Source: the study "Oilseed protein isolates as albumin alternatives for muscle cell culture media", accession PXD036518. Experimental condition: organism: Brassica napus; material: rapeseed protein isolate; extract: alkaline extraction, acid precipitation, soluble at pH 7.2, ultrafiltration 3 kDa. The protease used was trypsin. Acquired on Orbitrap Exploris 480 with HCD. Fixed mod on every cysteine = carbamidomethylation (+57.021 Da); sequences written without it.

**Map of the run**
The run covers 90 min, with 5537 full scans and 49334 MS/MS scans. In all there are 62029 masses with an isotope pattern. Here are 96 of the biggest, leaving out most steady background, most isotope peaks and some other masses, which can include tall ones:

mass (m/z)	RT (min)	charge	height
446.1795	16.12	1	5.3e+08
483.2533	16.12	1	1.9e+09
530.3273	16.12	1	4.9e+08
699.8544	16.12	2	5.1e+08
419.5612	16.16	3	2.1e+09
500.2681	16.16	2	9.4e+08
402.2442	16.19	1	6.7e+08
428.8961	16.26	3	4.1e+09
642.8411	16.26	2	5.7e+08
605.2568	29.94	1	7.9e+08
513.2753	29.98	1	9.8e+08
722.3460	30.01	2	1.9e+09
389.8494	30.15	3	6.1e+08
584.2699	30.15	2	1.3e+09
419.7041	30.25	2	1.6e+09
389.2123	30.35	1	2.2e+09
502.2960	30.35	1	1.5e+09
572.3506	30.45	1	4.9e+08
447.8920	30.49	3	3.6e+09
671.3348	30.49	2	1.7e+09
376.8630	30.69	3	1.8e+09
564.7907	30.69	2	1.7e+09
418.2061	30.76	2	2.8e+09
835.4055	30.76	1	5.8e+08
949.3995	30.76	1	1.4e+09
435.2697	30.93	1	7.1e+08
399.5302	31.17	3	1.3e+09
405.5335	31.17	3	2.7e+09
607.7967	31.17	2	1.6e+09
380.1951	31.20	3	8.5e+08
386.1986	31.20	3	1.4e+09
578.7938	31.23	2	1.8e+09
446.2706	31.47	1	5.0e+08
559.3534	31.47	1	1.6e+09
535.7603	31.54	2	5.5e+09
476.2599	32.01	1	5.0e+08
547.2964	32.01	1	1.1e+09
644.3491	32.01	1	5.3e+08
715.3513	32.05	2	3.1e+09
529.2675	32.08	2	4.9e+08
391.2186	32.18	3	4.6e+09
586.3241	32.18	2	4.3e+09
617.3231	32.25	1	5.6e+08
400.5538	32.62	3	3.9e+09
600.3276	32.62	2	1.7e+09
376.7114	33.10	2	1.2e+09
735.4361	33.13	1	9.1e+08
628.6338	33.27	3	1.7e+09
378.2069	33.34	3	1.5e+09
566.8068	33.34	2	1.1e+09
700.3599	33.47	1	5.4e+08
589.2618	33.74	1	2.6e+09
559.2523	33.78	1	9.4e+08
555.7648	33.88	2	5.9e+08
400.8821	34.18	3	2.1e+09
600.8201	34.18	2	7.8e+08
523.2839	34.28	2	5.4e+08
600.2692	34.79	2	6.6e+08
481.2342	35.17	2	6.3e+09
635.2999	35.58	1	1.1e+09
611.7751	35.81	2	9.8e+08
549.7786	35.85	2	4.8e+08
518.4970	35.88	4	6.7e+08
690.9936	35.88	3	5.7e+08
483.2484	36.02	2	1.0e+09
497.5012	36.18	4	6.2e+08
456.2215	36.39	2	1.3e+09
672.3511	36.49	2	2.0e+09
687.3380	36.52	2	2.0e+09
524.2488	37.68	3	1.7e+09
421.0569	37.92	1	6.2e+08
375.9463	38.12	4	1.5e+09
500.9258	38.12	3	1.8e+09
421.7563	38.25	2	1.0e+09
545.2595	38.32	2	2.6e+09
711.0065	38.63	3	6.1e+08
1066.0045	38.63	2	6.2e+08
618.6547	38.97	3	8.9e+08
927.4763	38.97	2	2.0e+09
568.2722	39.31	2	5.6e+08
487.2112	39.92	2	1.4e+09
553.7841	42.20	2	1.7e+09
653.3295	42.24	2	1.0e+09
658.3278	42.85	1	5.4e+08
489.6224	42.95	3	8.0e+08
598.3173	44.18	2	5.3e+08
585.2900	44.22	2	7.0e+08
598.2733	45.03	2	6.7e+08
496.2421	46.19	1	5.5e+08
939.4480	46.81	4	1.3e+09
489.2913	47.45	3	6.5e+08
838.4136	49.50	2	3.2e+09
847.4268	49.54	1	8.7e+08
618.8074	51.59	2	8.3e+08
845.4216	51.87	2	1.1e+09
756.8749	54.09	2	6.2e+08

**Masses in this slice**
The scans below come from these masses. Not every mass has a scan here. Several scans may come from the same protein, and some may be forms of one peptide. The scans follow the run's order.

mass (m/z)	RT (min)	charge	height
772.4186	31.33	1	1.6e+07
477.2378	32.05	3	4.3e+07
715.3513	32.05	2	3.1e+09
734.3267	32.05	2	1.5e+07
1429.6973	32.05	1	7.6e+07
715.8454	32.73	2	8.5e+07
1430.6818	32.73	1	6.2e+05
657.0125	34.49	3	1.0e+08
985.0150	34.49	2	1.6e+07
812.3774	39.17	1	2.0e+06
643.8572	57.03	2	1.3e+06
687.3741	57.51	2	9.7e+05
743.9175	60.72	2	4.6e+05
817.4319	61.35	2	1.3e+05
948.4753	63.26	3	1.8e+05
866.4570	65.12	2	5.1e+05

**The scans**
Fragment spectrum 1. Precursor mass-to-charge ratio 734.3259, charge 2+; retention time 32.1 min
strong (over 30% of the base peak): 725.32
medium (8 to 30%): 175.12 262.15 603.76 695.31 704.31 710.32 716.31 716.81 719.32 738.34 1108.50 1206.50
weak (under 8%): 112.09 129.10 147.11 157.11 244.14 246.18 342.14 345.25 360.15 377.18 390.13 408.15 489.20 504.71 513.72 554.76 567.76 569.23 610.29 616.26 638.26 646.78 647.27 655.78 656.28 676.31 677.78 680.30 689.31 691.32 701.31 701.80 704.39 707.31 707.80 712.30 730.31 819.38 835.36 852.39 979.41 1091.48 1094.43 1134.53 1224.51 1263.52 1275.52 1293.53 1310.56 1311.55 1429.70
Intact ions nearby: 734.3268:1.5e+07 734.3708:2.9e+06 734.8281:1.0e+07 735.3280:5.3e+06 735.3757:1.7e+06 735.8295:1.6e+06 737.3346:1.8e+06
Annotation: 112.09: imm(R-NH3); 157.11: y1-H2O; 175.12: y1; 244.14: y2-H2O; 262.15: y2; 360.15: y3-NH3; 377.18: y3; 569.23: y9-H2O++; 616.26: y5-NH3; 677.78: y11++; 725.32: precursor-H2O++; 730.31: y6-NH3; 835.36: b7; 1091.48: b9; 1206.50: b10; 1275.52: b11-H2O; 1293.53: b11
Top candidate: LAQELQNQQDSR + a calcium ion in place of two protons (+37.947 Da) (site open)
Match probability: 0.40
Protein: Cruciferin CRU1 (CRU1, P33525), if the peptide is right

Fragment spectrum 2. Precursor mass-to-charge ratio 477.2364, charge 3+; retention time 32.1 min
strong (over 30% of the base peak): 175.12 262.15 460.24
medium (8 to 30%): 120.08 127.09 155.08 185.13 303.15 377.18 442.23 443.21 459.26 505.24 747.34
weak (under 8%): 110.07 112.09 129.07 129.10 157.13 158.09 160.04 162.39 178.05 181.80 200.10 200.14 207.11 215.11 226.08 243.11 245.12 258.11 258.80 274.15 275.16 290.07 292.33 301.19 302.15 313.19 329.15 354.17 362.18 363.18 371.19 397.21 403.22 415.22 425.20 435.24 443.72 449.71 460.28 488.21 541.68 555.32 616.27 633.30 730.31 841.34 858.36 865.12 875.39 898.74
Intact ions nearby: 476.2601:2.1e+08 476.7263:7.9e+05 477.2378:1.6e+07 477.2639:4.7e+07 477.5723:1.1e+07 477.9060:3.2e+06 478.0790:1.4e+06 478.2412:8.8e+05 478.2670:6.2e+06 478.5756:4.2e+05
Annotation: 112.09: imm(R-NH3); 157.13: a2; 158.09: y1-NH3; 175.12: y1; 185.13: b2; 200.10: int AQ; 215.11: int QN-CO; 243.11: int QN; 245.12: y2-NH3; 258.11: int QE; 262.15: y2; 313.19: b3; 329.15: int AQE; 371.19: int QEL; 377.18: y3; 425.20: b4-NH3; 442.23: b4; 488.21: y4-NH3; 505.24: y4; 555.32: b5; 616.27: y5-NH3; 633.30: y5; 730.31: y6-NH3; 747.34: y6; 858.36: y7-NH3; 875.39: y7
Top candidate: LAQELQNQQDSR
Match probability: 0.99
Protein: Cruciferin CRU1 (CRU1, P33525)

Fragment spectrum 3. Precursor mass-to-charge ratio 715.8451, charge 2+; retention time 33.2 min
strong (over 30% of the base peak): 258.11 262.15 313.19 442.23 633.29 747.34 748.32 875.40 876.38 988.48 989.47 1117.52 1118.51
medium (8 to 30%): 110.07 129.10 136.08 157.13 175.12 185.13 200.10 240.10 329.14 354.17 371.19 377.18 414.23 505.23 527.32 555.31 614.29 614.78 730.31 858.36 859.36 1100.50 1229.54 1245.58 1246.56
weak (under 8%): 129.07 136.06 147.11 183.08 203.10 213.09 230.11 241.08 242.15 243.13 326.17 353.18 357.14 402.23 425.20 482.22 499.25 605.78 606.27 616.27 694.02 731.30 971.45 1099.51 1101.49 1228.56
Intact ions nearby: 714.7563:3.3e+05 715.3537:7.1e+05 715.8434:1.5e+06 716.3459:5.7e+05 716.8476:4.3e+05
Compared with scan 2, the neutral mass is about 0.99 Da heavier. The peaks in common include scan 2's b3, b4, b5, y1, y2, y3, y4 and y5. Shifted by that mass: scan 2's y6 to 748.32, y7 to 876.38.
Annotation: 157.13: a2; 175.12: y1; 185.13: b2; 200.10: int AQ; 230.11: int QE-CO; 240.10: int QE-H2O; 242.15: int LQ; 243.13: int EL; 258.11: int QE; 262.15: y2; 313.19: b3; 329.14: int AQE; 353.18: int QEL-H2O; 371.19: int QEL; 377.18: y3; 414.23: a4; 425.20: b4-NH3; 442.23: b4; 499.25: int QELQ; 505.23: y4; 527.32: a5; 555.31: b5; 614.78: y10-H2O++; 616.27: y5-NH3; 633.29: y5; 730.31: y6-H2O; 731.30: y6-NH3; 748.32: y6; 858.36: y7-H2O; 859.36: y7-NH3; 876.38: y7; 971.45: y8-H2O; 989.47: y8; 1100.50: y9-H2O; 1101.49: y9-NH3; 1118.51: y9; 1228.56: y10-H2O; 1229.54: y10-NH3; 1246.56: y10
Top candidate: LAQELQN[Deamidated]QQDSR
Match probability: 0.85
Close rivals: LAQELQ[Deamidated]NQQDSR (0.15)
These differ only in where the modification sits.
Protein: Cruciferin CRU1 (CRU1, P33525)

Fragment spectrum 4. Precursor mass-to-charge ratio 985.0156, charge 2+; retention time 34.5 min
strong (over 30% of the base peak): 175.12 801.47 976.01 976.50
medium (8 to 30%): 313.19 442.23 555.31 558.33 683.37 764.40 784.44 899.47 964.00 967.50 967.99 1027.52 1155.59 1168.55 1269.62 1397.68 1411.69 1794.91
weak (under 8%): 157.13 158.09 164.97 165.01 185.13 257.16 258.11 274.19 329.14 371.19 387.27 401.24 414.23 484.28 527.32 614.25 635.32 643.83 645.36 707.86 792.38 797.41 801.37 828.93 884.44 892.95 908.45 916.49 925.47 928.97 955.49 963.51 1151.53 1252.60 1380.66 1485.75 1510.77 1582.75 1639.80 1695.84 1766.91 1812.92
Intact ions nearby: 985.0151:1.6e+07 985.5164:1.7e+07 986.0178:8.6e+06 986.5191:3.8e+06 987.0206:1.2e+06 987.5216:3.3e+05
Relative to scan 2, the neutral mass is about 539.33 Da heavier. Shared peaks include scan 2's b2, b3, b4, b5 and y1. Moved by the same mass: scan 2's y2 to 801.47 (y7 here), y3 to 916.49 (y8 here).
Annotation: 157.13: a2; 158.09: y1-NH3; 175.12: y1; 185.13: b2; 257.16: y2-NH3; 258.11: int QE; 274.19: y2; 313.19: b3; 329.14: int AQE; 371.19: int QEL; 387.27: y3; 414.23: a4; 442.23: b4; 484.28: y4-NH3; 527.32: a5; 555.31: b5; 558.33: y5; 635.32: y11-NH3++; 643.83: y11++; 683.37: b6; 707.86: y12++; 764.40: y13++; 784.44: y7-NH3; 797.41: b7; 801.47: y7; 828.93: y14++; 884.44: y15-NH3++; 892.95: y15++; 899.47: y8-NH3; 908.45: b8-NH3; 916.49: y8; 925.47: b8; 976.01: precursor-H2O++; 976.50: precursor-NH3++; 1027.52: y9-NH3; 1151.53: b10-NH3; 1155.59: y10-NH3; 1168.55: b10; 1269.62: y11-NH3; 1397.68: y12-NH3; 1411.69: b12; 1510.77: y13-NH3; 1582.75: b14; 1639.80: y14-NH3; 1695.84: b15; 1766.91: a16; 1794.91: b16
Top candidate: LAQELQNQQDSRGNIVR
Match probability: 0.99
Protein: Cruciferin CRU1 (CRU1, P33525)

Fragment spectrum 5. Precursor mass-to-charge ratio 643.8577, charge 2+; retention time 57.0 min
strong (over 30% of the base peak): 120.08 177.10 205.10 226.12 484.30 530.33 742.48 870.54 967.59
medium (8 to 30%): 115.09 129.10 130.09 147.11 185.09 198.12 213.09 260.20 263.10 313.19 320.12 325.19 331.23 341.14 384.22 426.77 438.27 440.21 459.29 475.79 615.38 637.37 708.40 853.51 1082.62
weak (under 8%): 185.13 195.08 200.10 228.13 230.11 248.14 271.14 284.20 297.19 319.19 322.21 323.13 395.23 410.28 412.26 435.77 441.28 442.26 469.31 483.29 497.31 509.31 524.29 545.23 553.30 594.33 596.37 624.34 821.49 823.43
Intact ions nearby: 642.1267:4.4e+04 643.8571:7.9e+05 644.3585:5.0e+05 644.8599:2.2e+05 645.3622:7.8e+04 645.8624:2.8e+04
Annotation: 120.08: imm(F); 129.10: y1-H2O; 130.09: y1-NH3; 147.11: y1; 177.10: a2; 185.09: int DP-CO; 185.13: int LA; 198.12: int PQ-CO; 200.10: int AQ; 205.10: b2; 213.09: int DP; 226.12: int PQ; 228.13: int QV; 260.20: y2; 263.10: int FD; 271.14: int AQA; 284.20: int VLA; 313.19: int LAQ; 320.12: b3; 322.21: y6++; 325.19: int PQV; 331.23: y3; 341.14: int DPQ; 384.22: int LAQA; 412.26: int QVLA; 435.77: y8++; 438.27: int PQVL; 440.21: int DPQV; 441.28: y4-H2O; 442.26: y4-NH3; 459.29: y4; 475.79: y9-NH3++; 484.30: y9++; 509.31: int PQVLA; 530.33: y5; 545.23: b5; 637.37: int PQVLAQ; 742.48: y7; 853.51: y8-NH3; 870.54: y8; 967.59: y9; 1082.62: y10
Top candidate: GFDPQVLAQALK
Match probability: 0.99
Protein: Cruciferin CRU1 (CRU1, P33525)

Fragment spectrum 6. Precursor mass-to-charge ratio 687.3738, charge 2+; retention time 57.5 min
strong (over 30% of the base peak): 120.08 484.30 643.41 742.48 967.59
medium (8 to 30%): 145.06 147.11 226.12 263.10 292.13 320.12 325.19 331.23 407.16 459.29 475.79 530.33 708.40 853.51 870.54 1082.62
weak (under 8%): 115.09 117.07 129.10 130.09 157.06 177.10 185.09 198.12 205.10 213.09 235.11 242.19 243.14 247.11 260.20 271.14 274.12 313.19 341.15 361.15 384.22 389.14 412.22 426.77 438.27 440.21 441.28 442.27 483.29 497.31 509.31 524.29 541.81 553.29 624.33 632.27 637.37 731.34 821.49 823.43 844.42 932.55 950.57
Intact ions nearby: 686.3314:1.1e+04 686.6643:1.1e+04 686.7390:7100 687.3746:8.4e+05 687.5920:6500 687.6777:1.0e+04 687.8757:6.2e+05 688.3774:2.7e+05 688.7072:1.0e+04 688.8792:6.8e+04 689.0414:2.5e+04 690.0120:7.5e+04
Relative to scan 5, this peptide measures about 87.03 Da heavier. The peaks in common include scan 5's y3, y4, y5, y7, y8, y9, y9++ and y10. Moved by the same mass: that scan's b2 to 292.13 (b3 here), b3 to 407.16 (b4 here), b5 to 632.27 (b6 here).
Annotation: 117.07: a2; 120.08: imm(F); 129.10: y1-H2O; 130.09: y1-NH3; 145.06: b2; 147.11: y1; 177.10: int GF-CO; 185.09: int DP-CO; 198.12: int PQ-CO; 205.10: int GF; 213.09: int DP; 226.12: int PQ; 235.11: int FD-CO; 242.19: y2-H2O; 260.20: y2; 263.10: int FD; 271.14: int AQA; 274.12: b3-H2O; 292.13: b3; 313.19: int LAQ; 320.12: int GFD; 325.19: int PQV; 331.23: y3; 341.15: int DPQ; 384.22: int LAQA; 389.14: b4-H2O; 407.16: b4; 438.27: int PQVL; 440.21: int DPQV; 441.28: y4-H2O; 442.27: y4-NH3; 459.29: y4; 475.79: y9-NH3++; 484.30: y9++; 509.31: int PQVLA; 530.33: y5; 541.81: y10++; 632.27: b6; 637.37: int PQVLAQ; 643.41: y6; 731.34: b7; 742.48: y7; 844.42: b8; 853.51: y8-NH3; 870.54: y8; 950.57: y9-NH3; 967.59: y9; 1082.62: y10
Top candidate: SGFDPQVLAQALK
Match probability: 0.99
Protein: Cruciferin CRU1 (CRU1, P33525)

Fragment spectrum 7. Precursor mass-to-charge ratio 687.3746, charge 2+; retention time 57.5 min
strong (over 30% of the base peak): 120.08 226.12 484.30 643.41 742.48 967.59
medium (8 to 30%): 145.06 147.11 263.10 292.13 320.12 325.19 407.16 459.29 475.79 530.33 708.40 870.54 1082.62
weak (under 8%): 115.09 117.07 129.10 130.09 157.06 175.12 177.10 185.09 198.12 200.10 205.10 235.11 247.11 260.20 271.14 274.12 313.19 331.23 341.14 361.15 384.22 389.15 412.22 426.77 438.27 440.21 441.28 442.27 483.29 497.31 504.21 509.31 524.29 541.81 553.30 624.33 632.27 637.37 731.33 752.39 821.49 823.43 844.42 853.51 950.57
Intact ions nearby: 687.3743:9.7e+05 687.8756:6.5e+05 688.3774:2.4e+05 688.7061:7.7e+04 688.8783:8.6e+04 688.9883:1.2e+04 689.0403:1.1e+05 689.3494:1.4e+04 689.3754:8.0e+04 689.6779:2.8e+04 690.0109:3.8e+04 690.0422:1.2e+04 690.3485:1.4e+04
Same precursor as scan 6 and at about the same time. Shared peaks include scan 6's y5, y6, y7, y8, y9, y9++, y10 and y10++.
Annotation: 117.07: a2; 120.08: imm(F); 129.10: y1-H2O; 130.09: y1-NH3; 145.06: b2; 147.11: y1; 177.10: int GF-CO; 198.12: int PQ-CO; 200.10: int AQ; 205.10: int GF; 226.12: int PQ; 235.11: int FD-CO; 260.20: y2; 263.10: int FD; 271.14: int AQA; 274.12: b3-H2O; 292.13: b3; 313.19: int LAQ; 320.12: int GFD; 325.19: int PQV; 331.23: y3; 341.14: int DPQ; 384.22: int LAQA; 389.15: b4-H2O; 407.16: b4; 438.27: int PQVL; 440.21: int DPQV; 441.28: y4-H2O; 442.27: y4-NH3; 459.29: y4; 475.79: y9-NH3++; 484.30: y9++; 504.21: b5; 509.31: int PQVLA; 530.33: y5; 541.81: y10++; 632.27: b6; 637.37: int PQVLAQ; 643.41: y6; 731.33: b7; 742.48: y7; 844.42: b8; 853.51: y8-NH3; 870.54: y8; 950.57: y9-NH3; 967.59: y9; 1082.62: y10
Top candidate: SGFDPQVLAQALK
Match probability: 0.99
Protein: Cruciferin CRU1 (CRU1, P33525)

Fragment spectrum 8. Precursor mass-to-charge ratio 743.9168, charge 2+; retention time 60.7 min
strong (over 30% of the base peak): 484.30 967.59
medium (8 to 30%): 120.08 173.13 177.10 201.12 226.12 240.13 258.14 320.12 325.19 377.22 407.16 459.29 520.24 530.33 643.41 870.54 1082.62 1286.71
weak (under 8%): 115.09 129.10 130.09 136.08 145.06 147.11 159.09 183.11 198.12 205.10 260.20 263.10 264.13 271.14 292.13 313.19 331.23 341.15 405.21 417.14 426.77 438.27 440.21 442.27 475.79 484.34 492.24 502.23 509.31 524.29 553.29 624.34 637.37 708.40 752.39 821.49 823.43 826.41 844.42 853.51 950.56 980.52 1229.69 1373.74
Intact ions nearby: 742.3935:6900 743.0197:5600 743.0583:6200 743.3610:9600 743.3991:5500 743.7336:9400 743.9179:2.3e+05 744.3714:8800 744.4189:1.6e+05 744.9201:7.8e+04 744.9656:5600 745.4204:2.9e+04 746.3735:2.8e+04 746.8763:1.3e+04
Relative to scan 7, the neutral mass is about 113.08 Da heavier. Shared peaks include that scan's y3, y4, y5, y6, y8, y9, y9++ and y10. Shifted by that mass: scan 7's b2 to 258.14 (b3 here), b3 to 405.21 (b4 here), b4 to 520.24 (b5 here), b7 to 844.42 (b8 here).
Annotation: 120.08: imm(F); 129.10: y1-H2O; 130.09: y1-NH3; 145.06: int SG; 147.11: y1; 173.13: a2; 177.10: int GF-CO; 183.11: b2-H2O; 198.12: int PQ-CO; 201.12: b2; 205.10: int GF; 226.12: int PQ; 240.13: b3-H2O; 258.14: b3; 260.20: y2; 263.10: int FD; 271.14: int AQA; 292.13: int SGF; 313.19: int LAQ; 320.12: int GFD; 325.19: int PQV; 331.23: y3; 341.15: int DPQ; 377.22: a4; 405.21: b4; 407.16: int SGFD; 438.27: int PQVL; 440.21: int DPQV; 442.27: y4-NH3; 459.29: y4; 475.79: y9-NH3++; 484.30: y9++; 492.24: a5; 502.23: b5-H2O; 509.31: int PQVLA; 520.24: b5; 530.33: y5; 637.37: int PQVLAQ; 643.41: y6; 826.41: b8-H2O; 844.42: b8; 853.51: y8-NH3; 870.54: y8; 950.56: y9-NH3; 967.59: y9; 1082.62: y10; 1229.69: y11; 1286.71: y12; 1373.74: y13
Top candidate: LSGFDPQVLAQALK
Match probability: 0.99
Protein: Cruciferin CRU1 (CRU1, P33525)

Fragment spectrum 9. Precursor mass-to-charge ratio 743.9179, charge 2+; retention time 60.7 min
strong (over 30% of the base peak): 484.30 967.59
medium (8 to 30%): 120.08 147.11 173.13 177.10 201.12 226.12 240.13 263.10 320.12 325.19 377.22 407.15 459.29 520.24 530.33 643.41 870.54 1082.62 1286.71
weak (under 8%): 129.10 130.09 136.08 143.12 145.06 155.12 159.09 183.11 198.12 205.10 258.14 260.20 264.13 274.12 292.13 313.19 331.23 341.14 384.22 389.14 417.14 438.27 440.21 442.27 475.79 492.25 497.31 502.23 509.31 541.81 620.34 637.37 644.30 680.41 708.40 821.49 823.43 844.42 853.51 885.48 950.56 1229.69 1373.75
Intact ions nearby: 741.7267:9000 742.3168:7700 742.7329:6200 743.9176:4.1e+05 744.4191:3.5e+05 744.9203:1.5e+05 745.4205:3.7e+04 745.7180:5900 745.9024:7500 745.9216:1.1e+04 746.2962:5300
Same precursor as scan 8 and at about the same time. Recurring here: that scan's y6, y8, y9, y9++, y10, y11, y12 and y13.
Annotation: 120.08: imm(F); 129.10: y1-H2O; 130.09: y1-NH3; 145.06: int SG; 147.11: y1; 173.13: a2; 177.10: int GF-CO; 183.11: b2-H2O; 198.12: int PQ-CO; 201.12: b2; 205.10: int GF; 226.12: int PQ; 240.13: b3-H2O; 258.14: b3; 260.20: y2; 263.10: int FD; 274.12: int SGF-H2O; 292.13: int SGF; 313.19: int LAQ; 320.12: int GFD; 325.19: int PQV; 331.23: y3; 341.14: int DPQ; 384.22: int LAQA; 407.15: int SGFD; 438.27: int PQVL; 440.21: int DPQV; 442.27: y4-NH3; 459.29: y4; 475.79: y9-NH3++; 484.30: y9++; 492.25: a5; 502.23: b5-H2O; 509.31: int PQVLA; 520.24: b5; 530.33: y5; 541.81: y10++; 637.37: int PQVLAQ; 643.41: y6; 844.42: b8; 853.51: y8-NH3; 870.54: y8; 950.56: y9-NH3; 967.59: y9; 1082.62: y10; 1229.69: y11; 1286.71: y12; 1373.75: y13
Top candidate: LSGFDPQVLAQALK
Match probability: 0.99
Protein: Cruciferin CRU1 (CRU1, P33525)

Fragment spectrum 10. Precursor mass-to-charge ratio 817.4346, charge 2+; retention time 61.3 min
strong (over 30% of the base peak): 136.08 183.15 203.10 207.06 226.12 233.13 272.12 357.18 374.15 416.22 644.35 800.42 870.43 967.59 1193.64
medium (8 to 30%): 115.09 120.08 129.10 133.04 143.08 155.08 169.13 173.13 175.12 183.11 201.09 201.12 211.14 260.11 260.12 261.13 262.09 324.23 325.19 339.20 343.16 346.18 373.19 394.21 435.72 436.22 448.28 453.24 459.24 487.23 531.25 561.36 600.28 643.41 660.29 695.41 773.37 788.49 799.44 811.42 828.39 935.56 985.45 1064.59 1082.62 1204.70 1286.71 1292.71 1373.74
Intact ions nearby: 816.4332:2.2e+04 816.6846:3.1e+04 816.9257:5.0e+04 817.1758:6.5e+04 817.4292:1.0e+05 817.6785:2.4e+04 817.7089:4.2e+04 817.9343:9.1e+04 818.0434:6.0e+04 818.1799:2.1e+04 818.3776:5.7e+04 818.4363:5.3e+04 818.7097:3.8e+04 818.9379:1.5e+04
Relative to scan 9, this peptide measures about 147.03 Da heavier. The peaks in common include that scan's y6, y9, y10, y12 and y13.
Annotation: 120.08: imm(F); 129.10: y1-H2O; 233.13: a2; 261.13: b2; 643.41: y6; 828.39: b8-CH4SO; 967.59: y9; 1082.62: y10; 1286.71: y12; 1373.74: y13
Top candidate: M[Oxidation]LSGFDPQVLAQALK
Match probability: 0.65
Protein: Cruciferin CRU1 (CRU1, P33525), if the peptide is right

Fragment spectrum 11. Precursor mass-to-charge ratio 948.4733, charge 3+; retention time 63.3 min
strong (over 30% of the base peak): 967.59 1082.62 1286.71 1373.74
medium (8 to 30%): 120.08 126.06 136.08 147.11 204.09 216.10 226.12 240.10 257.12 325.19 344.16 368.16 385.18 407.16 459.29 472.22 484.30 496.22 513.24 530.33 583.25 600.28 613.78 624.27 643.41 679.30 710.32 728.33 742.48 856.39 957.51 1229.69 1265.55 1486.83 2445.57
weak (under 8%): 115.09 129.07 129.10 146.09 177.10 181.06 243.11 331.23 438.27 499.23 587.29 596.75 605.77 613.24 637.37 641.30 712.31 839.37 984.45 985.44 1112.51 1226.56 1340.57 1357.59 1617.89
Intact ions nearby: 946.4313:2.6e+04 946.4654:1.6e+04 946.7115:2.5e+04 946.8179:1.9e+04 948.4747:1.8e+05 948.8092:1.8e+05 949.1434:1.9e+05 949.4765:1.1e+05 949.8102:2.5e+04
Relative to scan 9, this peptide measures about 1356.58 Da heavier. Recurring here: that scan's y5, y6, y9, y9++, y10, y11, y12 and y13.
Annotation: 120.08: imm(F); 129.10: y1-H2O; 147.11: y1; 216.10: b2; 226.12: int PQ; 243.11: int QN; 257.12: int QQ; 325.19: int PQV; 331.23: y3; 344.16: b3; 385.18: int QQQ; 407.16: int SGFD; 438.27: int PQVL; 459.29: y4; 472.22: b4; 484.30: y9++; 499.23: int QQQN; 513.24: int QQQQ; 530.33: y5; 583.25: b5-NH3; 600.28: b5; 637.37: int PQVLAQ; 643.41: y6; 710.32: b6-H2O; 728.33: b6; 742.48: y7; 839.37: b7-NH3; 856.39: b7; 967.59: y9; 984.45: b8; 1082.62: y10; 1112.51: b9; 1226.56: b10; 1229.69: y11; 1286.71: y12; 1340.57: b11-NH3; 1357.59: b11; 1373.74: y13; 1486.83: y14
Top candidate: SQQQQQQQQNMLSGFDPQVLAQALK
Match probability: 0.99
Protein: Cruciferin CRU1 (CRU1, P33525)

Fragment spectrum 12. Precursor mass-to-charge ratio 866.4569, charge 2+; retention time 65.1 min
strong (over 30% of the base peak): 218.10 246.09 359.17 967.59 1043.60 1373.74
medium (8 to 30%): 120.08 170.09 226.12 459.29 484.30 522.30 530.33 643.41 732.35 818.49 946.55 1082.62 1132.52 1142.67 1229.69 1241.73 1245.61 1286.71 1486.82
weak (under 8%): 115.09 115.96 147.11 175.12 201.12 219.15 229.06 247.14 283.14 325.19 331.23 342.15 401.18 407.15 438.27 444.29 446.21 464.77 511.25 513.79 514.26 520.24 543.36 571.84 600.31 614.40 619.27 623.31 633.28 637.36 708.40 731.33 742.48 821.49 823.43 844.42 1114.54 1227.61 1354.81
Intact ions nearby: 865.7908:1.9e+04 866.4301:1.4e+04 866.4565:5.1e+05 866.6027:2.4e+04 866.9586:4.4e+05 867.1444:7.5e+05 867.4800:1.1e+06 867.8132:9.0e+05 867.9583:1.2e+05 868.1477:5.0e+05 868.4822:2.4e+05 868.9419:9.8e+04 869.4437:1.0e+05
Against scan 9, this peptide measures about 245.08 Da heavier. Shared peaks include that scan's y5, y6, y9, y9++, y10, y11, y12 and y13. Moved by the same mass: scan 9's b2 to 446.21 (b4 here).
Annotation: 120.08: imm(F); 147.11: y1; 201.12: int LS; 218.10: a2; 226.12: int PQ; 229.06: b2-NH3; 246.09: b2; 325.19: int PQV; 331.23: y3; 342.15: b3-NH3; 359.17: b3; 407.15: int SGFD; 438.27: int PQVL; 446.21: b4; 459.29: y4; 484.30: y9++; 530.33: y5; 637.36: int PQVLAQ; 643.41: y6; 742.48: y7; 967.59: y9; 1082.62: y10; 1229.69: y11; 1286.71: y12; 1373.74: y13; 1486.82: y14
Top candidate: NMLSGFDPQVLAQALK
Match probability: 0.99
Protein: Cruciferin CRU1 (CRU1, P33525)

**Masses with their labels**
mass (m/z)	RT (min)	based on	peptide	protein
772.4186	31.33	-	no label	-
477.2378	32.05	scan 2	LAQELQNQQDSR	CRU1
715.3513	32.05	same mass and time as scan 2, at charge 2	LAQELQNQQDSR	CRU1
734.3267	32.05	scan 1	LAQELQNQQDSR with a calcium ion in place of two protons (+37.947 Da) (unlocalised) (only a guess)	CRU1, if the peptide is right
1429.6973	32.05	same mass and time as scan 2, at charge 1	LAQELQNQQDSR	CRU1
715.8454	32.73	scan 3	LAQELQN[Deamidated]QQDSR (site uncertain)	CRU1
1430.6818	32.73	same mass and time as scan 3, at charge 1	LAQELQN[Deamidated]QQDSR (site uncertain)	CRU1
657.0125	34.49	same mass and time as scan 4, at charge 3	LAQELQNQQDSRGNIVR	CRU1
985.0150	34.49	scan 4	LAQELQNQQDSRGNIVR	CRU1
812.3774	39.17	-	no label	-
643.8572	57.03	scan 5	GFDPQVLAQALK	CRU1
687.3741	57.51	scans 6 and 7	SGFDPQVLAQALK	CRU1
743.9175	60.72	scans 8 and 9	LSGFDPQVLAQALK	CRU1
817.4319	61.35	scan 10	M[Oxidation]LSGFDPQVLAQALK (uncertain)	CRU1, if the peptide is right
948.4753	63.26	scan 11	SQQQQQQQQNMLSGFDPQVLAQALK	CRU1
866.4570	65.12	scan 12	NMLSGFDPQVLAQALK	CRU1

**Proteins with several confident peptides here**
- Scans 2, 3, 4, 5, 6, 7, 8, 9, 11 and 12: 7 peptides of Cruciferin CRU1 (CRU1, P33525). These scans cover residues 240-264 and 269-285 of its 509 residues. Scans 1 and 10 may belong here too.